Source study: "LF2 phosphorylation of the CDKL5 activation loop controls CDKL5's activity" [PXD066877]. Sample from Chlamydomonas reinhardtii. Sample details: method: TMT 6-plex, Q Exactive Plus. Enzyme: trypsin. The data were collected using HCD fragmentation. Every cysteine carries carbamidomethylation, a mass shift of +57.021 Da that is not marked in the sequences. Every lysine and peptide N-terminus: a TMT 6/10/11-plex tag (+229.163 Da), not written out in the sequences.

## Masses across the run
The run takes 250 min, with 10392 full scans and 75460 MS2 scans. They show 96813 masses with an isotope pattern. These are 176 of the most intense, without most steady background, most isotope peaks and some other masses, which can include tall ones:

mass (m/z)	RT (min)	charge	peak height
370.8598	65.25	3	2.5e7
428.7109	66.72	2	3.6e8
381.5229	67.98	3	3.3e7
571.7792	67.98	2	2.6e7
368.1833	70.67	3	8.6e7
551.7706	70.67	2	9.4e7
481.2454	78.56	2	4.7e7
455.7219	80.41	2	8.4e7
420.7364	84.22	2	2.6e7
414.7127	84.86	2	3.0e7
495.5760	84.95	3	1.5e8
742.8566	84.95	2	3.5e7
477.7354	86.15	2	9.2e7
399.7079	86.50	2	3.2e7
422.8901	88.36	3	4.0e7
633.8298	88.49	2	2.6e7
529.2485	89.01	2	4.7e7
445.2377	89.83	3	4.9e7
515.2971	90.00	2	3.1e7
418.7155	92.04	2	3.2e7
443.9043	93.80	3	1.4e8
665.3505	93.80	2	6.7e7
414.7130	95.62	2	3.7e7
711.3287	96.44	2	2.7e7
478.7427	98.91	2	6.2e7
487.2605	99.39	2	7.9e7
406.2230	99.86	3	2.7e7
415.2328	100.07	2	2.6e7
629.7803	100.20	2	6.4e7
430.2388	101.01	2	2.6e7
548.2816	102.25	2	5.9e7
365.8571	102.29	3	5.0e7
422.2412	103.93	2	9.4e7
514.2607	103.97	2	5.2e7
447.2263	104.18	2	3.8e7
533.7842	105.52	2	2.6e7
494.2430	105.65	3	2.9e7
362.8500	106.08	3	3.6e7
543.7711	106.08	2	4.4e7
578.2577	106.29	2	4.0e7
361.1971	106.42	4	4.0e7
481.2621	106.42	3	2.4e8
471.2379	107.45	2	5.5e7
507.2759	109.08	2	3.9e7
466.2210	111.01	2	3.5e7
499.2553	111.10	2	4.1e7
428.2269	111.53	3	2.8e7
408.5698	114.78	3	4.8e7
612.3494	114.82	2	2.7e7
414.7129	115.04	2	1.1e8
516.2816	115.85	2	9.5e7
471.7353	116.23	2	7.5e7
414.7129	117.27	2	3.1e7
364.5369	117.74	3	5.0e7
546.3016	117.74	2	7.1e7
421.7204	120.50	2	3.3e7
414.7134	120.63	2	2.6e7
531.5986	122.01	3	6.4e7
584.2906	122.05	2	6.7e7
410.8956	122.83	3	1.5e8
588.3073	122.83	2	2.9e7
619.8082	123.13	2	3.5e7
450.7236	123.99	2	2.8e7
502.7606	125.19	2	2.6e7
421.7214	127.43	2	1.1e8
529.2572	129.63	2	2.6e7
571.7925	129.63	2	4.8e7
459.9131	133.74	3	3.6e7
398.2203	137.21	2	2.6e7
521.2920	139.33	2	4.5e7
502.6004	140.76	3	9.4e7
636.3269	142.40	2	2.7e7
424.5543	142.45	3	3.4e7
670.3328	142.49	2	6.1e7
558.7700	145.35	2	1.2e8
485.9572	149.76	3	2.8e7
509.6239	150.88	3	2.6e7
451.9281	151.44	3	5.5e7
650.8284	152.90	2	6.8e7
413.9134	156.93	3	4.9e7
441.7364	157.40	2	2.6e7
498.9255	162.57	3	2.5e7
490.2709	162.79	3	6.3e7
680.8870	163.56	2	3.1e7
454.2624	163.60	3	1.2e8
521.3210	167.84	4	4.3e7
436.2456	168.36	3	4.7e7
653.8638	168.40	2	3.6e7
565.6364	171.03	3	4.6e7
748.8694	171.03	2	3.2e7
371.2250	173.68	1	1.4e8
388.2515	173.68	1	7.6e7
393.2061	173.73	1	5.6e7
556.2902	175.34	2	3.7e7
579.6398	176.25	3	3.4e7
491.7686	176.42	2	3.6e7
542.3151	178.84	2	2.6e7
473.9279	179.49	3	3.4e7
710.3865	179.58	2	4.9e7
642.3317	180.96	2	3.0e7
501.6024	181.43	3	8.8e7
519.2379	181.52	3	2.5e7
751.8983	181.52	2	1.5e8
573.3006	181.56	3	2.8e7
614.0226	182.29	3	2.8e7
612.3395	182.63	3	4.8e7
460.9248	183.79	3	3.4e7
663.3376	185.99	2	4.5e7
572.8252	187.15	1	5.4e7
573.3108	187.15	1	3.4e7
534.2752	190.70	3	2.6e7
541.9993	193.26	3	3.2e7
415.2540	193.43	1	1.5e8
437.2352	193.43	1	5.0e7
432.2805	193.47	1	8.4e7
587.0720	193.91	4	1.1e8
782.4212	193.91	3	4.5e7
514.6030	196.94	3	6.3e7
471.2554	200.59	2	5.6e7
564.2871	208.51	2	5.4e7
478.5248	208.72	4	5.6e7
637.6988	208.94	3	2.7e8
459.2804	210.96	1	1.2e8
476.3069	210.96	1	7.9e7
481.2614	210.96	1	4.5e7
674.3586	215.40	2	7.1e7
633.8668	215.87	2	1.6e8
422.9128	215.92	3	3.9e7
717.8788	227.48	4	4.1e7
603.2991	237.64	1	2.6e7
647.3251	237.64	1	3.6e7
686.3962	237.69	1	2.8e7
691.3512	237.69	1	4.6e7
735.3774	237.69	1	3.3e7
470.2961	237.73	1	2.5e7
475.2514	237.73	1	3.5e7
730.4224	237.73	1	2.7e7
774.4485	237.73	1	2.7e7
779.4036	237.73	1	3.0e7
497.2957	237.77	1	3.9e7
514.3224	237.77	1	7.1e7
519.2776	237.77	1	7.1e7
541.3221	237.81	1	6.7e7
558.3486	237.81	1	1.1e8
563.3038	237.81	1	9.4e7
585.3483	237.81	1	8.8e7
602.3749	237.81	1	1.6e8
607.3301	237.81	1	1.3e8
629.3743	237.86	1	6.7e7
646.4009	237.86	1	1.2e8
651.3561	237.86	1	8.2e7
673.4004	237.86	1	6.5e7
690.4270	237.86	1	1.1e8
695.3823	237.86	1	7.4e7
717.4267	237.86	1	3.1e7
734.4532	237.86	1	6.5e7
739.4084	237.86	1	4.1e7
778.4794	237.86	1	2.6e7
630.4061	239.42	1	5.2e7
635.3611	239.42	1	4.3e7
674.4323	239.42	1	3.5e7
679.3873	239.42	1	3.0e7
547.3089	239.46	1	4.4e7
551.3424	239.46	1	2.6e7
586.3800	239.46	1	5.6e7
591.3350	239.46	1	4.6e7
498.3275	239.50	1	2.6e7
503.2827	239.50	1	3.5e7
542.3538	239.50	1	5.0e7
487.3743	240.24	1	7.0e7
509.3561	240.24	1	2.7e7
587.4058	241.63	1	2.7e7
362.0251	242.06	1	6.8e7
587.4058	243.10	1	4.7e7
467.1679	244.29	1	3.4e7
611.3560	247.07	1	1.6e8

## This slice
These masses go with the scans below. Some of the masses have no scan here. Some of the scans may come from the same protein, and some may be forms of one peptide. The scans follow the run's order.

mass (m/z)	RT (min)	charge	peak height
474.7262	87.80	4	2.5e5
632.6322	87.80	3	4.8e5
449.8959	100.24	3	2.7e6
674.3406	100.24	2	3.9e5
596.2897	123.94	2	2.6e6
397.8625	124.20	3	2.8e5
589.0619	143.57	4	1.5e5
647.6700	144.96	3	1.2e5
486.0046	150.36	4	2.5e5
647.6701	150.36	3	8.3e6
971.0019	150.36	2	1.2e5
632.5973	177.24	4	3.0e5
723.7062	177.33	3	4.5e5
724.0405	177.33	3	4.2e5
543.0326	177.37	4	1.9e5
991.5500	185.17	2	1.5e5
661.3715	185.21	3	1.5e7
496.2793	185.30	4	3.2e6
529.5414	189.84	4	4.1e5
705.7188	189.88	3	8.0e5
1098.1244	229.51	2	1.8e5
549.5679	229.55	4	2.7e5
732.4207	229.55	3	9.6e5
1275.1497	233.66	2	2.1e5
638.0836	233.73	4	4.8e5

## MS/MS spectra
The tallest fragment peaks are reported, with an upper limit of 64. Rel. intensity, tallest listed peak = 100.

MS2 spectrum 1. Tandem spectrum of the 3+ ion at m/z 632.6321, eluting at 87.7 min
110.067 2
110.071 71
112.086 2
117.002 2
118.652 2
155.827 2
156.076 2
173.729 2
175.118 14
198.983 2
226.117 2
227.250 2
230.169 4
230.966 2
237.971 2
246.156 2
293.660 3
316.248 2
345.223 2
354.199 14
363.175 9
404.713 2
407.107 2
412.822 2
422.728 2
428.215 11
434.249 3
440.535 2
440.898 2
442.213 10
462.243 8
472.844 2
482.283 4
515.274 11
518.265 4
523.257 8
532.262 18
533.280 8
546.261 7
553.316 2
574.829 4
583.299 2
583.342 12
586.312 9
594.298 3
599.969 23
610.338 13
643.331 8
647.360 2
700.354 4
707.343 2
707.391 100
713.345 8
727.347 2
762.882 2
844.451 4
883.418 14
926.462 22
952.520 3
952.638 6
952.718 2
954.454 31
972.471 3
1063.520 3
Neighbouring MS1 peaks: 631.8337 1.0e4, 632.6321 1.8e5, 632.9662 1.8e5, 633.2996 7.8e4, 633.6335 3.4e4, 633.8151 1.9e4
Suggested sequence: GGGGGAGGGS(ph)GAHPGAHVAR, probability 99%
Annotated peaks: {"175.118": "y1 +R", "246.156": "y2 +A", "345.223": "y3 +V", "482.283": "y4 +H", "553.316": "y5 +A", "610.338": "y6 +G", "707.391": "y7 +P", "354.199": "y7++", "844.451": "y8 +H", "422.728": "y8++", "515.274": "b5", "586.312": "b6 +A", "643.331": "b7 +G", "700.354": "b8 +G", "883.418": "b11-H3PO4", "954.454": "b12-H3PO4", "546.261": "b13-H3PO4++", "727.347": "b17-H3PO4++", "599.969": "precursor-H3PO4+++", "226.117": "PGA internal", "363.175": "GAHP internal", "462.243": "PGAHV internal", "533.280": "PGAHVA internal", "110.071": "Imm-H", "112.086": "Imm-R-NH3", "230.169": "intact tag"}

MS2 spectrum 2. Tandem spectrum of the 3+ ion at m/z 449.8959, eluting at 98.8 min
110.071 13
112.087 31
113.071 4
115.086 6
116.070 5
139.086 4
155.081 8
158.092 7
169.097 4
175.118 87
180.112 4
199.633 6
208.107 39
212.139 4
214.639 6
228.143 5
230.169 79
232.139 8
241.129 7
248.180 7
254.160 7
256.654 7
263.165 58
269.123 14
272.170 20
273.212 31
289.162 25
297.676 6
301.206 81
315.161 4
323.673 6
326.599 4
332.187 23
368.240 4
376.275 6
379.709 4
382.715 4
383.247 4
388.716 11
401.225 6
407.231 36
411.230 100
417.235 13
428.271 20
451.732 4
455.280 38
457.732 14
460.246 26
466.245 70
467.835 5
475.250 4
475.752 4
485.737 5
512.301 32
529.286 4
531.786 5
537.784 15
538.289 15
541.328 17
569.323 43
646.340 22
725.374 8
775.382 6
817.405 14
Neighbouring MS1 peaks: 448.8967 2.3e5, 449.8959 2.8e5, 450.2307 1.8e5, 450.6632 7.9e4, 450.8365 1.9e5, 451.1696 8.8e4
Suggested sequence: APGGGSS(ph)PPRR, probability 98%
Annotated peaks: {"175.118": "y1 +R", "428.271": "y3 +PR", "214.639": "y3++", "263.165": "y4++ +P", "301.206": "b1 +A", "455.280": "b3 +PG", "512.301": "b4 +G", "569.323": "b5 +G", "158.092": "y1-NH3", "297.676": "y5-H3PO4++", "475.250": "y10-H3PO4++", "725.374": "b7-H3PO4", "538.289": "b10-H3PO4++", "273.212": "a1", "541.328": "a5", "417.235": "precursor-H3PO4+++", "269.123": "PGGG internal", "112.087": "Imm-R-NH3", "230.169": "intact tag", "475.752": "y10-H3PO4++ M+1"}

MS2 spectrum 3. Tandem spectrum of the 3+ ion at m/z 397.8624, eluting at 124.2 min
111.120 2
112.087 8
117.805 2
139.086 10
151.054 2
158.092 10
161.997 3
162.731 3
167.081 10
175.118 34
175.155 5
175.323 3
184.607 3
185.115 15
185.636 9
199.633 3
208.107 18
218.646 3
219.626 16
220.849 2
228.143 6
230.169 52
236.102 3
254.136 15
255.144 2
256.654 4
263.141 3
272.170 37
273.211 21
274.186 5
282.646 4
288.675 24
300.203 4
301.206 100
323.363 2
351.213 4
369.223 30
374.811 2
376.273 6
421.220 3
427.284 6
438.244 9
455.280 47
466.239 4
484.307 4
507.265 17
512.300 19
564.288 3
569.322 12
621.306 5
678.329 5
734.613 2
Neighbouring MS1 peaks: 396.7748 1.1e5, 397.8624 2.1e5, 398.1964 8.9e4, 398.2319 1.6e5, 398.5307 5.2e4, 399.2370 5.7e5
Compared with scan 2, this peptide measures about 156.10 Da lighter. Recurring here: scan 2's b1, b3, b4, b5 and y1. Moved by the same mass, divided by the ion's charge: scan 2's y3 to 272.170 (y2 here), y4++ to 185.115 (y3++ here).
Suggested sequence: APGGGSS(ph)PPR, probability 98%
Annotated peaks: {"175.118": "y1 +R", "272.170": "y2 +P", "369.223": "y3 +P", "185.115": "y3++", "301.206": "b1 +A", "455.280": "b3 +PG", "512.300": "b4 +G", "569.322": "b5 +G", "158.092": "y1-NH3", "255.144": "y2-NH3", "351.213": "y3-H2O", "438.244": "y4-H3PO4", "219.626": "y4-H3PO4++", "263.141": "y5-H3PO4++", "273.211": "a1", "427.284": "a3", "484.307": "a4", "112.087": "Imm-R-NH3", "230.169": "intact tag"}

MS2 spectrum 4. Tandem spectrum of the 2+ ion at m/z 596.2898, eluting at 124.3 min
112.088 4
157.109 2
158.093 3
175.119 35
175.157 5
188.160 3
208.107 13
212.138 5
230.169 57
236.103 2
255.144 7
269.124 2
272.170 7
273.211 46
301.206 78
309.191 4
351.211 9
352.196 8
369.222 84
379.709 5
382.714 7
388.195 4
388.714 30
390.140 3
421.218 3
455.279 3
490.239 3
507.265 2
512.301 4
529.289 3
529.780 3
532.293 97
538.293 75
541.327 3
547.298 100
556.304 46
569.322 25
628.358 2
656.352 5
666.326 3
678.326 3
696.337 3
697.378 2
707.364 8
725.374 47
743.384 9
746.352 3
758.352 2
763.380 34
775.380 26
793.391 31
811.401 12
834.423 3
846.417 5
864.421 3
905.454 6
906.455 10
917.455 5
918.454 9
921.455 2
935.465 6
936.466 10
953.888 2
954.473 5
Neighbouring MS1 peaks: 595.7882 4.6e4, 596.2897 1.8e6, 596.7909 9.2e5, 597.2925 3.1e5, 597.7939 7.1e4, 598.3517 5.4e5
The same neutral mass as scan 3, in a different charge state and at about the same time. The peaks in common include that scan's b1, b3, b4, b5, y1, y2 and y3.
Suggested sequence: APGGGSS(ph)PPR, probability 99%
Annotated peaks: {"175.119": "y1 +R", "272.170": "y2 +P", "369.222": "y3 +P", "301.206": "b1 +A", "455.279": "b3 +PG", "512.301": "b4 +G", "569.322": "b5 +G", "656.352": "b6 +S", "157.109": "y1-H2O", "158.093": "y1-NH3", "255.144": "y2-NH3", "351.211": "y3-H2O", "352.196": "y3-NH3", "696.337": "y8-H3PO4", "793.391": "y9-H3PO4", "725.374": "b7-H3PO4", "273.211": "a1", "541.327": "a5", "628.358": "a6", "547.298": "precursor-H3PO4++", "269.124": "PGGG internal", "112.088": "Imm-R-NH3", "230.169": "intact tag"}

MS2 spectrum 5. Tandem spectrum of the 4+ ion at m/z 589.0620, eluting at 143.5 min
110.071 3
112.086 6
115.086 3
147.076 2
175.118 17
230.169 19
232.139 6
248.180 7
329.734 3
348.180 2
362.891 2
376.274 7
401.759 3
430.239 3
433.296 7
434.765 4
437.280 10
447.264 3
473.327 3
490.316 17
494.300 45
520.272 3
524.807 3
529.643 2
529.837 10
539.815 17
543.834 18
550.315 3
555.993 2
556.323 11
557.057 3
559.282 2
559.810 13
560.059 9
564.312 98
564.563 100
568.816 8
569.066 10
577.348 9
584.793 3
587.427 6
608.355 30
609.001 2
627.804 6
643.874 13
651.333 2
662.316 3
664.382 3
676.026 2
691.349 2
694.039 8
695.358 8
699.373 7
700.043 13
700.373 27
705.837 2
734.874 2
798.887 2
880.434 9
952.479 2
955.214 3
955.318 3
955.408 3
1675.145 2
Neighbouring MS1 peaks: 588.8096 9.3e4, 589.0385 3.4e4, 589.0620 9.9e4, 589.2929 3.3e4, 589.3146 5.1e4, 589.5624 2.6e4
Suggested sequence: KASGANVEAAGGAGS(ph)RAPSR isolated at M+1, probability 80%; alternatively KASGANVEAAGGAGSRAPS(ph)R isolated at M+1, probability 15%
Annotated peaks for the leading candidate: {"175.118": "y1 +R", "430.239": "y4 +APS", "587.427": "b1 +K", "329.734": "b2++ +A", "401.759": "b4++ +SG", "437.280": "b5++ +A", "494.300": "b6++ +N", "543.834": "b7++ +V", "608.355": "b8++ +E", "643.874": "b9++ +A", "520.272": "y12-H3PO4++", "584.793": "y13-H3PO4++", "691.349": "y15-H3PO4++", "798.887": "y18-H3PO4++", "564.312": "precursor-H3PO4++++", "112.086": "Imm-R-NH3", "230.169": "intact tag", "564.563": "precursor-H3PO4++++ M+1"}

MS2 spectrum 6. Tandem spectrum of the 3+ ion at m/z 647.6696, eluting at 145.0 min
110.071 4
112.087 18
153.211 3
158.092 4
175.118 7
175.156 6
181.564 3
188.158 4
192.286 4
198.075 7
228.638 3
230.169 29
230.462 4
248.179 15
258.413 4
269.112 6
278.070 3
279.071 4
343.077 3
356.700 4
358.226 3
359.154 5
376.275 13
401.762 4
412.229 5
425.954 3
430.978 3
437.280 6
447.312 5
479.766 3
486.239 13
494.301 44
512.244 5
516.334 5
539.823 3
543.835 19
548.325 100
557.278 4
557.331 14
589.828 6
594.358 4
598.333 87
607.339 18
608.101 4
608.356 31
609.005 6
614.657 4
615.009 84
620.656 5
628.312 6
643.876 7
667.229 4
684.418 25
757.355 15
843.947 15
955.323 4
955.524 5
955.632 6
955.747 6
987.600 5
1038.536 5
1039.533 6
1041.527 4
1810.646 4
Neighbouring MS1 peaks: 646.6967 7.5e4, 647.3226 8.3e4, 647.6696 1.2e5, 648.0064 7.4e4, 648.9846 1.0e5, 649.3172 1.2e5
Suggested sequence: KASGANVEAAGGAGS(ph)R, probability 99%
Annotated peaks: {"175.118": "y1 +R", "401.762": "b4++", "437.280": "b5++ +A", "987.600": "b6 +N", "494.301": "b6++", "543.835": "b7++ +V", "608.356": "b8++ +E", "643.876": "b9++ +A", "158.092": "y1-NH3", "486.239": "y6-H3PO4", "557.278": "y7-H3PO4", "628.312": "y8-H3PO4", "757.355": "y9-H3PO4", "615.009": "precursor-H3PO4+++", "112.087": "Imm-R-NH3", "230.169": "intact tag"}

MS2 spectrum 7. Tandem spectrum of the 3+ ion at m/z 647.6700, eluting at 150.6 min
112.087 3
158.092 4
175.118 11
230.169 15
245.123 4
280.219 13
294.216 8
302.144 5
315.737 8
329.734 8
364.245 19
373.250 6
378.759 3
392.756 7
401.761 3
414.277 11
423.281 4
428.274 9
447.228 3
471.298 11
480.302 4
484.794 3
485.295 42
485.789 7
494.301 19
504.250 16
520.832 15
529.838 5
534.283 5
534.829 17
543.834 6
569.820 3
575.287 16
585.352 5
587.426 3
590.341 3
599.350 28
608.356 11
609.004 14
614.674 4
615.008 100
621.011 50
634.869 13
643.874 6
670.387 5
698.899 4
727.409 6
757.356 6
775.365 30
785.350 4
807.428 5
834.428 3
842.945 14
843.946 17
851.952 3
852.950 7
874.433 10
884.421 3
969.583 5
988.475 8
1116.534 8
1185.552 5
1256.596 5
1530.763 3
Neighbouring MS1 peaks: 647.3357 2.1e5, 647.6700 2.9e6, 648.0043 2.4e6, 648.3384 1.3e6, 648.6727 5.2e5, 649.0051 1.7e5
Suggested sequence: KAS(ph)GANVEAAGGAGSR, probability 99%
Annotated peaks: {"175.118": "y1 +R", "447.228": "y5", "504.250": "y6 +G", "575.287": "y7 +A", "775.365": "y9 +EA", "874.433": "y10 +V", "988.475": "y11 +N", "1116.534": "y13 +GA", "587.426": "b1 +K", "294.216": "b1++", "329.734": "b2++ +A", "534.283": "b6++", "158.092": "y1-NH3", "245.123": "y2-NH3", "302.144": "y3-NH3", "757.356": "y9-H2O", "1185.552": "y14-H3PO4", "1256.596": "y15-H3PO4", "364.245": "b3-H3PO4++", "392.756": "b4-H3PO4++", "428.274": "b5-H3PO4++", "969.583": "b6-H3PO4", "485.295": "b6-H3PO4++", "534.829": "b7-H3PO4++", "599.350": "b8-H3PO4++", "634.869": "b9-H3PO4++", "670.387": "b10-H3PO4++", "698.899": "b11-H3PO4++", "727.409": "b12-H3PO4++", "615.008": "precursor-H3PO4+++", "112.087": "Imm-R-NH3", "230.169": "intact tag"}

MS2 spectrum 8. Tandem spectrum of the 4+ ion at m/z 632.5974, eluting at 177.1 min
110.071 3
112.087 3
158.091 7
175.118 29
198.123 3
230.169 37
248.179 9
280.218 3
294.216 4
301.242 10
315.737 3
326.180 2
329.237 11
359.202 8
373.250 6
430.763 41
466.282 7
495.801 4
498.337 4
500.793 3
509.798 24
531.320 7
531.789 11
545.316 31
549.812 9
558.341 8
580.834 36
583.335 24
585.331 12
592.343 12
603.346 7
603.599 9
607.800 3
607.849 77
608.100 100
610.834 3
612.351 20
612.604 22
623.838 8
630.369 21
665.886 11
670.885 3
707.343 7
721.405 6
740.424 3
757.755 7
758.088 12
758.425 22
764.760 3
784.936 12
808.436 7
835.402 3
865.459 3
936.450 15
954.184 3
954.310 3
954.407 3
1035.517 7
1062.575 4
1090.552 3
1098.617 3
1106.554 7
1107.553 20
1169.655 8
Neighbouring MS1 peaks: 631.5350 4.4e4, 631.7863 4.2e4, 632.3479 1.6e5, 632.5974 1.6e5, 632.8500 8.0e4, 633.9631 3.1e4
Suggested sequence: KASDASAAVAGGAGS(ph)KAPSR isolated at M+1, probability 90%; alternatively KASDASAAVAGGAGSKAPS(ph)R isolated at M+1, probability 10%
Annotated peaks for the leading candidate: {"175.118": "y1 +R", "359.202": "y3 +PS", "294.216": "b1++ +K", "373.250": "b3++ +AS", "430.763": "b4++ +D", "466.282": "b5++ +A", "509.798": "b6++ +S", "545.316": "b7++ +A", "580.834": "b8++ +A", "630.369": "b9++ +V", "665.886": "b10++ +A", "758.425": "b13++ +GGA", "158.091": "y1-NH3", "1098.617": "y10-H3PO4", "549.812": "y10-H3PO4++", "1169.655": "y11-H3PO4", "585.331": "y11-H3PO4++", "784.936": "y16-H3PO4++", "500.793": "b6-H2O++", "607.849": "precursor-H3PO4++++", "112.087": "Imm-R-NH3", "230.169": "intact tag", "608.100": "precursor-H3PO4++++ M+1"}

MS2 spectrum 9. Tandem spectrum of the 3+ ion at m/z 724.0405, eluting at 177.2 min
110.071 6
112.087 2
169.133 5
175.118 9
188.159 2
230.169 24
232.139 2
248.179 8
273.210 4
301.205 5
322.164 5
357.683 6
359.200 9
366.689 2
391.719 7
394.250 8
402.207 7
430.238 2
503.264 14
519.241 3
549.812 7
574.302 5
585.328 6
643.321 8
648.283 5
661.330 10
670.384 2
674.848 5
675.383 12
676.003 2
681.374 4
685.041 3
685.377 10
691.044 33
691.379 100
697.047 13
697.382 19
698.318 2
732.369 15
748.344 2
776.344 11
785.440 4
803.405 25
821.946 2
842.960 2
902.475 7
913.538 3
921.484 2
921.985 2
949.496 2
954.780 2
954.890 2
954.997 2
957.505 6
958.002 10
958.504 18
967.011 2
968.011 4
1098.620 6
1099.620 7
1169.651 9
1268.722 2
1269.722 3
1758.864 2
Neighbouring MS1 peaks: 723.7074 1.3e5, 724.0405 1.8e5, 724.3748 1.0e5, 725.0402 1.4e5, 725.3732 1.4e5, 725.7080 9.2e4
Suggested sequence: ASDASAAVAGGAGS(ph)KAPSR isolated at M+1, probability 99%
Annotated peaks: {"175.118": "y1 +R", "359.200": "y3 +PS", "430.238": "y4 +A", "394.250": "y5++ +K", "301.205": "b1 +A", "503.264": "b3 +SD", "574.302": "b4 +A", "661.330": "b5 +S", "732.369": "b6 +A", "803.405": "b7 +A", "902.475": "b8 +V", "913.538": "y7-H3PO4", "1098.620": "y10-H3PO4", "549.812": "y10-H3PO4++", "1169.651": "y11-H3PO4", "585.328": "y11-H3PO4++", "1268.722": "y12-H3PO4", "674.848": "y12-H2O++", "670.384": "y13-H3PO4++", "643.321": "b5-H2O", "273.210": "a1", "691.044": "precursor-H3PO4+++", "112.087": "Imm-R-NH3", "230.169": "intact tag", "691.379": "precursor-H3PO4+++ M+1", "1099.620": "y10-H3PO4 M+1", "1269.722": "y12-H3PO4 M+1"}

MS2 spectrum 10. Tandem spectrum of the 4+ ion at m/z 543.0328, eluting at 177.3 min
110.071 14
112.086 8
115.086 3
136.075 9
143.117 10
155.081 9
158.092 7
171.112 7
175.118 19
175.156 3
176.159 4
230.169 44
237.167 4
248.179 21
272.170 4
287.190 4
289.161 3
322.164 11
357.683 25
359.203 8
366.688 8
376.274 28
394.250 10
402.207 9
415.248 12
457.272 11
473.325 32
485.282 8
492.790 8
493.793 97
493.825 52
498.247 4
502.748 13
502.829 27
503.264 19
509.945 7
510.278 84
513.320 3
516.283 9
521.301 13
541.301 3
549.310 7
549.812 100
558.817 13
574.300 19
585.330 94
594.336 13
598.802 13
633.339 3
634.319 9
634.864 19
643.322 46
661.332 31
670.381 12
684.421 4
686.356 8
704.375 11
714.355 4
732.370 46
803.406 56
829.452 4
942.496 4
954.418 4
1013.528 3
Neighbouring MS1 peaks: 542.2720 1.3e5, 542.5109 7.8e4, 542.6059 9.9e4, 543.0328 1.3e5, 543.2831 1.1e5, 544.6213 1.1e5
Suggested sequence: ASDASAAVAGGAGS(ph)KAPSR, probability 98%
Annotated peaks: {"175.118": "y1 +R", "359.203": "y3 +PS", "394.250": "y5++ +KA", "598.802": "y10++", "634.319": "y11++ +A", "503.264": "b3 +ASD", "574.300": "b4 +A", "661.332": "b5 +S", "732.370": "b6 +A", "803.406": "b7 +A", "158.092": "y1-NH3", "457.272": "y7-H3PO4++", "492.790": "y8-H3PO4++", "521.301": "y9-H3PO4++", "549.812": "y10-H3PO4++", "585.330": "y11-H3PO4++", "634.864": "y12-H3PO4++", "670.381": "y13-H3PO4++", "643.322": "b5-H2O", "714.355": "b6-H2O", "633.339": "a5", "704.375": "a6", "143.117": "AV-CO internal", "171.112": "AV internal", "112.086": "Imm-R-NH3", "230.169": "intact tag"}

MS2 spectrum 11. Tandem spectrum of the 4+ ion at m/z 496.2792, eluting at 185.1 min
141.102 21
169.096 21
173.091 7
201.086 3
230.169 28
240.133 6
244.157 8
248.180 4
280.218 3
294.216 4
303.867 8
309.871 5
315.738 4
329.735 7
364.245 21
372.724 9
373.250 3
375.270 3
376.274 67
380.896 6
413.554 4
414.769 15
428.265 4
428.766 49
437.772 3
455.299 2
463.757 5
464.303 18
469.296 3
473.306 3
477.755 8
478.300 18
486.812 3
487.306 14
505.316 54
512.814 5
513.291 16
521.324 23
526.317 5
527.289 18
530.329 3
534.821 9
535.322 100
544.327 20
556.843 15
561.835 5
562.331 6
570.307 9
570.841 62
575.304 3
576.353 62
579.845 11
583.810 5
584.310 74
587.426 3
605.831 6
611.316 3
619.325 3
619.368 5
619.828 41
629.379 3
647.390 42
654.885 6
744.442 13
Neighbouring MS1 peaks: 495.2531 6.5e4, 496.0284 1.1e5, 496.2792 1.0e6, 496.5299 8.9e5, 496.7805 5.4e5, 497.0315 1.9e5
Suggested sequence: KAS(ph)EVNAPAAEK, probability 99%
Annotated peaks: {"376.274": "y1 +K", "505.316": "y2 +E", "576.353": "y3 +A", "647.390": "y4 +A", "744.442": "y5 +P", "372.724": "y5++", "587.426": "b1 +K", "294.216": "b1++", "329.735": "b2++ +A", "477.755": "b4++ +S(ph)E", "527.289": "b5++ +V", "584.310": "b6++ +N", "619.828": "b7++ +A", "487.306": "y2-H2O", "244.157": "y2-H2O++", "629.379": "y4-H2O", "364.245": "b3-H3PO4++", "428.766": "b4-H3PO4++", "478.300": "b5-H3PO4++", "535.322": "b6-H3PO4++", "575.304": "b6-H2O++", "570.841": "b7-H3PO4++", "611.316": "b7-NH3++", "619.368": "b8-H3PO4++", "654.885": "b9-H3PO4++", "141.102": "AP-CO internal", "169.096": "AP internal", "173.091": "AE-CO internal", "201.086": "AE internal", "240.133": "APA internal", "230.169": "intact tag"}

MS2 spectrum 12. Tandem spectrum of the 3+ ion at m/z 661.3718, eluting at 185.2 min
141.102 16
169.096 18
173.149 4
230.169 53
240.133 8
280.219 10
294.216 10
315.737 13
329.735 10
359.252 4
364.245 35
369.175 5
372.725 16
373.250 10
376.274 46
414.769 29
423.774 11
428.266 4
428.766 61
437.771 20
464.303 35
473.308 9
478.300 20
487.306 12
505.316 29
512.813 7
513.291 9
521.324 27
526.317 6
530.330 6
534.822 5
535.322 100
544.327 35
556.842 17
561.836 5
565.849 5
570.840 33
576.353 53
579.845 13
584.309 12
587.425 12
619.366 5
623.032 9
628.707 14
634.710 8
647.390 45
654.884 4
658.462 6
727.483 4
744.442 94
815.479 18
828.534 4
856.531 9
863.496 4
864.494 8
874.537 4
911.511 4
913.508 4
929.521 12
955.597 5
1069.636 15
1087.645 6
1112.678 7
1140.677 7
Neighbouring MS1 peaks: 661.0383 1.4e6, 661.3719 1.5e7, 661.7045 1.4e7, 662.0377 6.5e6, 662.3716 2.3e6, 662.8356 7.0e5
The same neutral mass as scan 11, in a different charge state and at about the same time. The peaks in common include scan 11's b2++, b6++, y1, y2, y3, y4, y5 and y5++.
Suggested sequence: KAS(ph)EVNAPAAEK, probability 99%
Annotated peaks: {"376.274": "y1 +K", "505.316": "y2 +E", "576.353": "y3 +A", "647.390": "y4 +A", "744.442": "y5 +P", "372.725": "y5++", "815.479": "y6 +A", "929.521": "y7 +N", "587.425": "b1 +K", "294.216": "b1++", "658.462": "b2 +A", "329.735": "b2++", "584.309": "b6++", "359.252": "y1-NH3", "487.306": "y2-H2O", "911.511": "y7-H2O", "727.483": "b3-H3PO4", "364.245": "b3-H3PO4++", "856.531": "b4-H3PO4", "428.766": "b4-H3PO4++", "955.597": "b5-H3PO4", "478.300": "b5-H3PO4++", "1069.636": "b6-H3PO4", "535.322": "b6-H3PO4++", "1140.677": "b7-H3PO4", "570.840": "b7-H3PO4++", "619.366": "b8-H3PO4++", "654.884": "b9-H3PO4++", "628.707": "precursor-H3PO4+++", "141.102": "AP-CO internal", "169.096": "AP internal", "240.133": "APA internal", "369.175": "PAAE internal", "230.169": "intact tag"}

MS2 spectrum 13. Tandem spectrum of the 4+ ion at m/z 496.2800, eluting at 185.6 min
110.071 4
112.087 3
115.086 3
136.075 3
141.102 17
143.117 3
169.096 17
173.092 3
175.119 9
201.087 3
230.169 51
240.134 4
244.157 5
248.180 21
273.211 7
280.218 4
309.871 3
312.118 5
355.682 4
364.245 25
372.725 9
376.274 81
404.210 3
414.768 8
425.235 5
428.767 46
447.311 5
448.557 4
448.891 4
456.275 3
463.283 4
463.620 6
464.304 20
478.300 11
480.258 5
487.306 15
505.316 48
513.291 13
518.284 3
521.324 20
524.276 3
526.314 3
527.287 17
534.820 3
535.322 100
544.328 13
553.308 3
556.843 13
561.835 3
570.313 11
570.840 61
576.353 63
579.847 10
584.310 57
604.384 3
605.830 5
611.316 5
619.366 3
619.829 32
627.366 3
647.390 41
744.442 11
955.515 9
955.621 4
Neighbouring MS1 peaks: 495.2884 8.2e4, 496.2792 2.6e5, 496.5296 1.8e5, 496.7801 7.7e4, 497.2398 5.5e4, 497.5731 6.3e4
The same neutral mass as scan 12, in a different charge state and at about the same time. The peaks in common include scan 12's b6++, y1, y2, y3, y4, y5 and y5++.
Suggested sequence: KAS(ph)EVNAPAAEK, probability 99%
Annotated peaks: {"376.274": "y1 +K", "505.316": "y2 +E", "576.353": "y3 +A", "647.390": "y4 +A", "744.442": "y5 +P", "372.725": "y5++", "527.287": "b5++", "584.310": "b6++ +N", "619.829": "b7++ +A", "487.306": "y2-H2O", "244.157": "y2-H2O++", "570.313": "y9-H2O++", "364.245": "b3-H3PO4++", "428.767": "b4-H3PO4++", "478.300": "b5-H3PO4++", "518.284": "b5-H2O++", "535.322": "b6-H3PO4++", "570.840": "b7-H3PO4++", "611.316": "b7-NH3++", "619.366": "b8-H3PO4++", "141.102": "AP-CO internal", "169.096": "AP internal", "173.092": "AE-CO internal", "201.087": "AE internal", "240.134": "APA internal", "230.169": "intact tag"}

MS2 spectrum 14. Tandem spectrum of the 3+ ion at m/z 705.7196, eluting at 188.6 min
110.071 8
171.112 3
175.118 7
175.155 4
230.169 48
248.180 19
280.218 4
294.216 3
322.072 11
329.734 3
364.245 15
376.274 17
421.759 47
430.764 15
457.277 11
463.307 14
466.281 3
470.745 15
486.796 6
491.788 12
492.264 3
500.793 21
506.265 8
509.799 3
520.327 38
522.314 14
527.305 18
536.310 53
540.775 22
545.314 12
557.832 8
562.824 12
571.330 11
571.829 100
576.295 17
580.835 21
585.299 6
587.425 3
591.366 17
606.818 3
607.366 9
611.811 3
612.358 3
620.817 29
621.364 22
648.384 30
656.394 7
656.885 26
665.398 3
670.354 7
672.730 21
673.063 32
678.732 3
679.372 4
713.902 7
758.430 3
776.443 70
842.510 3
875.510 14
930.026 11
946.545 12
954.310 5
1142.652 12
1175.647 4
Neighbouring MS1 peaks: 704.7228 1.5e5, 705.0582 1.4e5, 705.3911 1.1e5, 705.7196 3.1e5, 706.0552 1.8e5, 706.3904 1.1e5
Suggested sequence: KAS(ph)DASAAVAGGAGSK, probability 99%
Annotated peaks: {"376.274": "y1 +K", "463.307": "y2 +S", "520.327": "y3 +G", "591.366": "y4 +A", "648.384": "y5 +G", "776.443": "y7 +AG", "875.510": "y8 +V", "946.545": "y9 +A", "1175.647": "y12 +ASA", "587.425": "b1 +K", "294.216": "b1++", "329.734": "b2++ +A", "470.745": "b4++ +S(ph)D", "506.265": "b5++ +A", "585.299": "b7++ +SA", "620.817": "b8++ +A", "670.354": "b9++ +V", "758.430": "y7-H2O", "364.245": "b3-H3PO4++", "842.510": "b4-H3PO4", "421.759": "b4-H3PO4++", "457.277": "b5-H3PO4++", "500.793": "b6-H3PO4++", "540.775": "b6-H2O++", "536.310": "b7-H3PO4++", "576.295": "b7-H2O++", "1142.652": "b8-H3PO4", "571.829": "b8-H3PO4++", "611.811": "b8-H2O++", "621.364": "b9-H3PO4++", "656.885": "b10-H3PO4++", "713.902": "b12-H3PO4++", "673.063": "precursor-H3PO4+++", "171.112": "AV internal", "230.169": "intact tag"}

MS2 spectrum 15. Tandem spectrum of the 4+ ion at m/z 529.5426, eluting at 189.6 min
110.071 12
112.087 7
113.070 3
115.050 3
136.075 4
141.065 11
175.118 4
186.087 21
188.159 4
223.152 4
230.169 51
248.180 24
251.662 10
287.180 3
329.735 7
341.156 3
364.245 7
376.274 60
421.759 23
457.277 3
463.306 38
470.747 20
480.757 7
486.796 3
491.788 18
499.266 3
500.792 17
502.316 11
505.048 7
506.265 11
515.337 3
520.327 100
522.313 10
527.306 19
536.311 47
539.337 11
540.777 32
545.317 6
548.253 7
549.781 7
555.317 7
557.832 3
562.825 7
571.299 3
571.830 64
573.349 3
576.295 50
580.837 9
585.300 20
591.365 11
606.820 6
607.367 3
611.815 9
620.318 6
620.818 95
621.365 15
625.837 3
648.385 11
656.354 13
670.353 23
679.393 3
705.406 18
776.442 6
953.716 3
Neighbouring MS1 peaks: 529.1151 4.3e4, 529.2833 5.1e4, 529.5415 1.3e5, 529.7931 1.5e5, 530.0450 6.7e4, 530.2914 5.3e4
The same neutral mass as scan 14, in a different charge state. The peaks in common include that scan's b8++, b9++, y1, y2, y3, y4, y5 and y7.
Suggested sequence: KAS(ph)DASAAVAGGAGSK, probability 99%
Annotated peaks: {"376.274": "y1 +K", "463.306": "y2 +S", "520.327": "y3 +G", "591.365": "y4 +A", "648.385": "y5 +G", "705.406": "y6 +G", "776.442": "y7 +A", "329.735": "b2++ +KA", "470.747": "b4++ +S(ph)D", "506.265": "b5++ +A", "549.781": "b6++ +S", "585.300": "b7++ +A", "620.818": "b8++ +A", "670.353": "b9++ +V", "223.152": "y2-H2O++", "502.316": "y3-H2O", "251.662": "y3-H2O++", "573.349": "y4-H2O", "287.180": "y4-H2O++", "364.245": "b3-H3PO4++", "421.759": "b4-H3PO4++", "457.277": "b5-H3PO4++", "500.792": "b6-H3PO4++", "540.777": "b6-H2O++", "536.311": "b7-H3PO4++", "576.295": "b7-H2O++", "571.830": "b8-H3PO4++", "611.815": "b8-H2O++", "621.365": "b9-H3PO4++", "505.048": "precursor-H3PO4++++", "115.050": "GG internal", "186.087": "AGG internal", "230.169": "intact tag"}

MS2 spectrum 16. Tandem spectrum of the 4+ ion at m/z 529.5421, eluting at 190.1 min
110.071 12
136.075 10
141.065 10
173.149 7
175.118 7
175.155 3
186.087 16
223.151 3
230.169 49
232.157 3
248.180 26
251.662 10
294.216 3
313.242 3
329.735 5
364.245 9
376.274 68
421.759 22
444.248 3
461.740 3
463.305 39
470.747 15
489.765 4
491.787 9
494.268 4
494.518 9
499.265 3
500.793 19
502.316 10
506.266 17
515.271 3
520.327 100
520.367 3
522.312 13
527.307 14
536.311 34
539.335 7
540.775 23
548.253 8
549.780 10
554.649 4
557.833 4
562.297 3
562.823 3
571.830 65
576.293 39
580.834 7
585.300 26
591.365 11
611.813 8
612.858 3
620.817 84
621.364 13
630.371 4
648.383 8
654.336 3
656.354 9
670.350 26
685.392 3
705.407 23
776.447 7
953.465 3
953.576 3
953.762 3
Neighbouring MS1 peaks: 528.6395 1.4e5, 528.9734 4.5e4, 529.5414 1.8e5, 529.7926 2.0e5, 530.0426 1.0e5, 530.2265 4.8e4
The same precursor as scan 15. Recurring here: that scan's b9++, y1, y2, y3, y4, y5, y6 and y7.
Suggested sequence: KAS(ph)DASAAVAGGAGSK, probability 99%
Annotated peaks: {"376.274": "y1 +K", "463.305": "y2 +S", "232.157": "y2++", "520.327": "y3 +G", "591.365": "y4 +A", "648.383": "y5 +G", "705.407": "y6 +G", "776.447": "y7 +A", "294.216": "b1++ +K", "329.735": "b2++ +A", "470.747": "b4++ +S(ph)D", "506.266": "b5++ +A", "549.780": "b6++ +S", "585.300": "b7++ +A", "620.817": "b8++ +A", "670.350": "b9++ +V", "223.151": "y2-H2O++", "502.316": "y3-H2O", "251.662": "y3-H2O++", "630.371": "y5-H2O", "364.245": "b3-H3PO4++", "421.759": "b4-H3PO4++", "461.740": "b4-H2O++", "500.793": "b6-H3PO4++", "540.775": "b6-H2O++", "536.311": "b7-H3PO4++", "576.293": "b7-H2O++", "571.830": "b8-H3PO4++", "611.813": "b8-H2O++", "621.364": "b9-H3PO4++", "685.392": "b11-H3PO4++", "186.087": "AGG internal", "230.169": "intact tag"}

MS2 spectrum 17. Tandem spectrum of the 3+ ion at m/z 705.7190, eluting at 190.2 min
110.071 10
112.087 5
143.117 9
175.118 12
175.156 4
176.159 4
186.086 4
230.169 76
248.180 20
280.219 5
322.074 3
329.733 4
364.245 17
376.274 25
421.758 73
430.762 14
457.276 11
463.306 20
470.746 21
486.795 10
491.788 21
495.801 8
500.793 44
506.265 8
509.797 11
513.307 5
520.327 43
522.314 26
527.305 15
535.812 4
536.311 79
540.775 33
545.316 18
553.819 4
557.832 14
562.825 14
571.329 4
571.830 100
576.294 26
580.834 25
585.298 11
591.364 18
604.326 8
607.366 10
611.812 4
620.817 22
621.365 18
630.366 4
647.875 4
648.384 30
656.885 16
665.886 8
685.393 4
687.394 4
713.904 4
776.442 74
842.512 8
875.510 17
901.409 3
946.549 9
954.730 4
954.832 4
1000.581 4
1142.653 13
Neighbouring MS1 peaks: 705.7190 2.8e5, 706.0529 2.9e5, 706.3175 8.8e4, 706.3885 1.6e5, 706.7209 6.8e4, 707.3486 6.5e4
Same precursor as scan 14, but 2 min later. Shared peaks include scan 14's y1, y2, y3, y4, y5, y7, y8 and y9.
Suggested sequence: KAS(ph)DASAAVAGGAGSK, probability 99%
Annotated peaks: {"376.274": "y1 +K", "463.306": "y2 +S", "520.327": "y3 +G", "591.364": "y4 +A", "648.384": "y5 +G", "776.442": "y7 +AG", "875.510": "y8 +V", "946.549": "y9 +A", "329.733": "b2++ +KA", "470.746": "b4++ +S(ph)D", "506.265": "b5++ +A", "585.298": "b7++ +SA", "620.817": "b8++ +A", "687.394": "y6-H2O", "364.245": "b3-H3PO4++", "842.512": "b4-H3PO4", "421.758": "b4-H3PO4++", "457.276": "b5-H3PO4++", "1000.581": "b6-H3PO4", "500.793": "b6-H3PO4++", "540.775": "b6-H2O++", "536.311": "b7-H3PO4++", "576.294": "b7-H2O++", "1142.653": "b8-H3PO4", "571.830": "b8-H3PO4++", "611.812": "b8-H2O++", "621.365": "b9-H3PO4++", "656.885": "b10-H3PO4++", "685.393": "b11-H3PO4++", "713.904": "b12-H3PO4++", "186.086": "AGG internal", "230.169": "intact tag"}

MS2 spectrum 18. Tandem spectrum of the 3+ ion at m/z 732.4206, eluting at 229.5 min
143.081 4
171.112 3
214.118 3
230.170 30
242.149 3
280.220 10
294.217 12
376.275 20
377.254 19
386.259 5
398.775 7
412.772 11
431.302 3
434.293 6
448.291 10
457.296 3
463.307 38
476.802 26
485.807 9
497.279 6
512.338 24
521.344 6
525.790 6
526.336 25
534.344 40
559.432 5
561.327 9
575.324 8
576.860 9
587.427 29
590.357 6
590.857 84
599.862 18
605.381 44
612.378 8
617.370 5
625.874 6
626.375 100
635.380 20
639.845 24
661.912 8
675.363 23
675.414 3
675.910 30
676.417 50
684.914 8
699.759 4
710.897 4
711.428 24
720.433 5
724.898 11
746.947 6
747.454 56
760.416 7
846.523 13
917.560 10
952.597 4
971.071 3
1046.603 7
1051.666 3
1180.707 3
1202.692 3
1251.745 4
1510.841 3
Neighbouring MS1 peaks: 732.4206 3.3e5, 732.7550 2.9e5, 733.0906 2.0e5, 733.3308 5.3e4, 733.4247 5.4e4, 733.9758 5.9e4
Suggested sequence: KPS(ph)AAGVEAVAAAASK, probability 99%
Annotated peaks: {"376.275": "y1 +K", "463.307": "y2 +S", "534.344": "y3 +A", "605.381": "y4 +A", "676.417": "y5 +A", "747.454": "y6 +A", "846.523": "y7 +V", "917.560": "y8 +A", "1046.603": "y9 +E", "1202.692": "y11 +GV", "587.427": "b1 +K", "294.217": "b1++", "497.279": "b5++", "525.790": "b6++ +G", "575.324": "b7++ +V", "639.845": "b8++ +E", "675.363": "b9++ +A", "724.898": "b10++ +V", "760.416": "b11++ +A", "1510.841": "y15-H3PO4", "377.254": "b3-H3PO4++", "412.772": "b4-H3PO4++", "448.291": "b5-H3PO4++", "952.597": "b6-H3PO4", "476.802": "b6-H3PO4++", "1051.666": "b7-H3PO4", "526.336": "b7-H3PO4++", "1180.707": "b8-H3PO4", "590.857": "b8-H3PO4++", "1251.745": "b9-H3PO4", "626.375": "b9-H3PO4++", "675.910": "b10-H3PO4++", "711.428": "b11-H3PO4++", "746.947": "b12-H3PO4++", "559.432": "a1", "699.759": "precursor-H3PO4+++", "143.081": "AA internal", "171.112": "AV internal", "214.118": "AAA internal", "242.149": "AVA internal", "230.170": "intact tag"}

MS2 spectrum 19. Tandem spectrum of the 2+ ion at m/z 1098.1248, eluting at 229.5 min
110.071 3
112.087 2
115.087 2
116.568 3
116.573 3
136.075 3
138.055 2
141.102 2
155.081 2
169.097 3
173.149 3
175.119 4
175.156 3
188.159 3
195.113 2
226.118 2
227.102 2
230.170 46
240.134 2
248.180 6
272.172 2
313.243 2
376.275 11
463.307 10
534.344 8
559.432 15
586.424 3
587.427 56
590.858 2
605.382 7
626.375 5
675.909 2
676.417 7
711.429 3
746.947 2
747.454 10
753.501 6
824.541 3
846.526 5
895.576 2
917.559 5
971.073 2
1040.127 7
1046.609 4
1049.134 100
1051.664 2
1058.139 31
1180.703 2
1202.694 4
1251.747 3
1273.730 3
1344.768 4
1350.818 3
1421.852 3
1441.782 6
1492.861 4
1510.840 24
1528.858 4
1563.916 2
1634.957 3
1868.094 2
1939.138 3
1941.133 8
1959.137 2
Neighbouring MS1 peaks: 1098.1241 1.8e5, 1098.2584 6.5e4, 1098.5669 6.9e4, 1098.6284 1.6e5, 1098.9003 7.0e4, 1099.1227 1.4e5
Same neutral mass as scan 18, at another charge and at about the same time. The peaks in common include scan 18's y3, y4, y5, y6, y7, y8, y9 and y11.
Suggested sequence: KPS(ph)AAGVEAVAAAASK, probability 99%
Annotated peaks: {"376.275": "y1 +K", "463.307": "y2 +S", "534.344": "y3 +A", "605.382": "y4 +A", "676.417": "y5 +A", "747.454": "y6 +A", "846.526": "y7 +V", "917.559": "y8 +A", "1046.609": "y9 +E", "1202.694": "y11 +GV", "1273.730": "y12 +A", "1344.768": "y13 +A", "587.427": "b1 +K", "1510.840": "y15-H3PO4", "753.501": "b3-H3PO4", "824.541": "b4-H3PO4", "895.576": "b5-H3PO4", "1051.664": "b7-H3PO4", "1180.703": "b8-H3PO4", "590.858": "b8-H3PO4++", "1251.747": "b9-H3PO4", "626.375": "b9-H3PO4++", "1350.818": "b10-H3PO4", "675.909": "b10-H3PO4++", "1421.852": "b11-H3PO4", "711.429": "b11-H3PO4++", "746.947": "b12-H3PO4++", "1563.916": "b13-H3PO4", "1634.957": "b14-H3PO4", "559.432": "a1", "1049.134": "precursor-H3PO4++", "230.170": "intact tag"}

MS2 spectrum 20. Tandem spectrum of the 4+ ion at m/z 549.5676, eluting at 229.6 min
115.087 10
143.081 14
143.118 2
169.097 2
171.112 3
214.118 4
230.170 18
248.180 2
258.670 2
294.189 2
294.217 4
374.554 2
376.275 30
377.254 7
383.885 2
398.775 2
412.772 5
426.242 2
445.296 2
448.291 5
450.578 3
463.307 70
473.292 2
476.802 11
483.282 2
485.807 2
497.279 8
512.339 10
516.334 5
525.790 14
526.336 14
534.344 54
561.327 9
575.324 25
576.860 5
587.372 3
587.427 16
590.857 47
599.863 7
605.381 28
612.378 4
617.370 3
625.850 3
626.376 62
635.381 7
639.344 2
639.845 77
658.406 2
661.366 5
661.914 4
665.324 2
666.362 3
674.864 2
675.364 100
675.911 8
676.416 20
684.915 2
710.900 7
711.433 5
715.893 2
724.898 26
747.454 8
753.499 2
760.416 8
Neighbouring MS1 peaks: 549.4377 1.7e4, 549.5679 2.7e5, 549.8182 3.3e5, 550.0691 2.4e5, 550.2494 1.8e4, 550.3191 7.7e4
Same neutral mass as scan 18, at another charge and at about the same time. The peaks in common include scan 18's b10++, b11++, y1, y2, y3, y4, y5 and y6.
Suggested sequence: KPS(ph)AAGVEAVAAAASK, probability 99%
Annotated peaks: {"376.275": "y1 +K", "463.307": "y2 +S", "534.344": "y3 +A", "605.381": "y4 +A", "676.416": "y5 +A", "747.454": "y6 +A", "587.427": "b1 +K", "294.217": "b1++", "426.242": "b3++ +PS(ph)", "497.279": "b5++ +AA", "525.790": "b6++ +G", "575.324": "b7++ +V", "639.845": "b8++ +E", "675.364": "b9++ +A", "724.898": "b10++ +V", "760.416": "b11++ +A", "445.296": "y2-H2O", "516.334": "y3-H2O", "258.670": "y3-H2O++", "587.372": "y4-H2O", "294.189": "y4-H2O++", "658.406": "y5-H2O", "753.499": "b3-H3PO4", "377.254": "b3-H3PO4++", "412.772": "b4-H3PO4++", "448.291": "b5-H3PO4++", "476.802": "b6-H3PO4++", "526.336": "b7-H3PO4++", "590.857": "b8-H3PO4++", "626.376": "b9-H3PO4++", "666.362": "b9-H2O++", "675.911": "b10-H3PO4++", "715.893": "b10-H2O++", "711.433": "b11-H3PO4++", "115.087": "AA-CO internal", "143.081": "AA internal", "143.118": "AV-CO internal", "171.112": "AV internal", "214.118": "AAA internal", "230.170": "intact tag"}

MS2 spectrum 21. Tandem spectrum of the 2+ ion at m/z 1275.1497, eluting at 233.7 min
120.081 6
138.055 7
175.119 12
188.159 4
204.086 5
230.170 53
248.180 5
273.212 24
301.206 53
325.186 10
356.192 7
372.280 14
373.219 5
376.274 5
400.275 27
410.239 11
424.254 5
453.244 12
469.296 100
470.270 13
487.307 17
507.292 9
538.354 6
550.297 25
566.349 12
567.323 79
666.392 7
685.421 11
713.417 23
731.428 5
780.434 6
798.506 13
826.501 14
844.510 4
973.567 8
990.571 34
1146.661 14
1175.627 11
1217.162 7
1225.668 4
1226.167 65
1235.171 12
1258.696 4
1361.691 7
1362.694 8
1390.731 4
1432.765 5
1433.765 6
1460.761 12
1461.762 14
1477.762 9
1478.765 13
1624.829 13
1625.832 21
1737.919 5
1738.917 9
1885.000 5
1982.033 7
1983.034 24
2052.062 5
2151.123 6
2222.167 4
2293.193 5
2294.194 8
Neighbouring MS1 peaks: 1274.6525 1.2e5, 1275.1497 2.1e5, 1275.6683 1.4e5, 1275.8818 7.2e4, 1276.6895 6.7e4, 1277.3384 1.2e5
Suggested sequence: AVS(ph)PFIFSDEGVPINVPPPTR isolated at M+1, probability 90%
Annotated peaks: {"175.119": "y1 +R", "373.219": "y3 +PT", "470.270": "y4 +P", "567.323": "y5 +P", "666.392": "y6 +V", "780.434": "y7 +N", "990.571": "y9 +PI", "1146.661": "y11 +GV", "1390.731": "y13 +DE", "1477.762": "y14 +S", "1624.829": "y15 +F", "1737.919": "y16 +I", "1982.033": "y18 +PF", "301.206": "b1 +A", "400.275": "b2 +V", "356.192": "y3-NH3", "453.244": "y4-NH3", "550.297": "y5-NH3", "469.296": "b3-H3PO4", "566.349": "b4-H3PO4", "713.417": "b5-H3PO4", "826.501": "b6-H3PO4", "973.567": "b7-H3PO4", "1175.627": "b9-H3PO4", "1361.691": "b11-H3PO4", "1460.761": "b12-H3PO4", "273.212": "a1", "372.280": "a2", "1225.668": "precursor-H3PO4++", "325.186": "PIN internal", "424.254": "VPIN internal", "120.081": "Imm-F", "230.170": "intact tag", "1226.167": "precursor-H3PO4++ M+1", "1362.694": "b11-H3PO4 M+1", "1461.762": "b12-H3PO4 M+1", "1478.765": "y14 M+1", "1625.832": "y15 M+1", "1738.917": "y16 M+1", "1983.034": "y18 M+1"}

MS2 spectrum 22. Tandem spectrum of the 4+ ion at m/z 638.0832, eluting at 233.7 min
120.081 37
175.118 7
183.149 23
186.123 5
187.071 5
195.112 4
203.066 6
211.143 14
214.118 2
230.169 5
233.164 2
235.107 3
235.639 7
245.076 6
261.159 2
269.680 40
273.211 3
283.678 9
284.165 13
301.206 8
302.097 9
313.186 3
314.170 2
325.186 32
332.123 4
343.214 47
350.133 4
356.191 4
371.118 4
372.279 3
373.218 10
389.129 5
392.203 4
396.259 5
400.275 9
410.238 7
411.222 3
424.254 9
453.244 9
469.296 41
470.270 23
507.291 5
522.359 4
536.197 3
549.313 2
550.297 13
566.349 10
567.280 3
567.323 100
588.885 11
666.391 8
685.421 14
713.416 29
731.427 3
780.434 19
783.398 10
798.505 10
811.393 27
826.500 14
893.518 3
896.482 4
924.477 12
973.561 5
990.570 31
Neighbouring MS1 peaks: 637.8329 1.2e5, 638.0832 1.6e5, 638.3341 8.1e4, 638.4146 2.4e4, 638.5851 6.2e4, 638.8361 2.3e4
Suggested sequence: AVS(ph)PFIFSDEGVPINVPPPTR isolated at M+1, probability 99%
Annotated peaks: {"175.118": "y1 +R", "373.218": "y3 +PT", "470.270": "y4 +P", "235.639": "y4++", "567.323": "y5 +P", "284.165": "y5++", "666.391": "y6 +V", "780.434": "y7 +N", "893.518": "y8 +I", "990.570": "y9 +P", "301.206": "b1 +A", "400.275": "b2 +V", "811.393": "b5 +S(ph)PF", "924.477": "b6 +I", "356.191": "y3-NH3", "453.244": "y4-NH3", "549.313": "y5-H2O", "550.297": "y5-NH3", "325.186": "y6-NH3++", "469.296": "b3-H3PO4", "566.349": "b4-H3PO4", "713.416": "b5-H3PO4", "826.500": "b6-H3PO4", "973.561": "b7-H3PO4", "273.211": "a1", "372.279": "a2", "783.398": "a5", "896.482": "a6", "183.149": "PI-CO internal", "186.123": "NV-CO internal", "187.071": "EG internal", "195.112": "PP internal", "203.066": "SD internal", "211.143": "PI internal", "214.118": "NV internal", "233.164": "FI-CO internal", "235.107": "FS internal", "245.076": "DE internal", "261.159": "FI internal", "302.097": "DEG internal", "332.123": "FSD-H2O internal", "350.133": "FSD internal", "389.129": "SDEG internal", "424.254": "VPIN internal", "120.081": "Imm-F", "230.169": "intact tag"}

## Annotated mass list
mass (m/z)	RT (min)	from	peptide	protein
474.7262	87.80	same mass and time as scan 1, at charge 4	GGGGGAGGGS(ph)GAHPGAHVAR	Uncharacterized protein (A0A2K3CWR1)
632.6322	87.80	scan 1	GGGGGAGGGS(ph)GAHPGAHVAR	Uncharacterized protein (A0A2K3CWR1)
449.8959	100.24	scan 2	APGGGSS(ph)PPRR	Uncharacterized protein (A0A2K3CWR1)
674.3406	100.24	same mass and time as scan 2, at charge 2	APGGGSS(ph)PPRR	Uncharacterized protein (A0A2K3CWR1)
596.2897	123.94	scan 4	APGGGSS(ph)PPR	Uncharacterized protein (A0A2K3CWR1)
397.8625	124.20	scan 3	APGGGSS(ph)PPR	Uncharacterized protein (A0A2K3CWR1)
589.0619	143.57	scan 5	KASGANVEAAGGAGS(ph)RAPSR isolated at M+1 (site uncertain)	Uncharacterized protein (A0A2K3CWR1)
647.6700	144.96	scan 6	KASGANVEAAGGAGS(ph)R	Uncharacterized protein (A0A2K3CWR1)
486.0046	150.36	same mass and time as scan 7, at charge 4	KAS(ph)GANVEAAGGAGSR	Uncharacterized protein (A0A2K3CWR1)
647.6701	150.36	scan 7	KAS(ph)GANVEAAGGAGSR	Uncharacterized protein (A0A2K3CWR1)
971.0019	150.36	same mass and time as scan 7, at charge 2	KAS(ph)GANVEAAGGAGSR	Uncharacterized protein (A0A2K3CWR1)
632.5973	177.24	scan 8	KASDASAAVAGGAGS(ph)KAPSR isolated at M+1 (site uncertain)	Uncharacterized protein (A0A2K3CWR1)
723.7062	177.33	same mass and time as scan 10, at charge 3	ASDASAAVAGGAGS(ph)KAPSR	Uncharacterized protein (A0A2K3CWR1)
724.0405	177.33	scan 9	ASDASAAVAGGAGS(ph)KAPSR isolated at M+1	Uncharacterized protein (A0A2K3CWR1)
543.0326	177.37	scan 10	ASDASAAVAGGAGS(ph)KAPSR	Uncharacterized protein (A0A2K3CWR1)
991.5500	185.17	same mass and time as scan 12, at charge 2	KAS(ph)EVNAPAAEK	Uncharacterized protein (A0A2K3CWR1)
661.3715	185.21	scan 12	KAS(ph)EVNAPAAEK	Uncharacterized protein (A0A2K3CWR1)
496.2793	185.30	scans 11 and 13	KAS(ph)EVNAPAAEK	Uncharacterized protein (A0A2K3CWR1)
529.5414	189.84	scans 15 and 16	KAS(ph)DASAAVAGGAGSK	Uncharacterized protein (A0A2K3CWR1)
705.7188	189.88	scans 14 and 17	KAS(ph)DASAAVAGGAGSK	Uncharacterized protein (A0A2K3CWR1)
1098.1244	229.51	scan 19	KPS(ph)AAGVEAVAAAASK	Uncharacterized protein (A0A2K3CWR1)
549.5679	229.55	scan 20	KPS(ph)AAGVEAVAAAASK	Uncharacterized protein (A0A2K3CWR1)
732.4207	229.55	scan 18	KPS(ph)AAGVEAVAAAASK	Uncharacterized protein (A0A2K3CWR1)
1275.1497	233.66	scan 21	AVS(ph)PFIFSDEGVPINVPPPTR isolated at M+1	Uncharacterized protein (A0A2K3CWR1)
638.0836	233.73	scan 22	AVS(ph)PFIFSDEGVPINVPPPTR isolated at M+1	Uncharacterized protein (A0A2K3CWR1)

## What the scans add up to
- Scans 1, 2, 3, 4, 5, 6, 7, 8, 9, 10, 11, 12, 13, 14, 15, 16, 17, 18, 19, 20, 21 and 22: 11 peptides of Uncharacterized protein (CHLRE_15g639100v5, A0A2K3CWR1). These scans cover residues 525-535, 604-623, 631-651, 769-804 and 809-840 of its 1070 residues.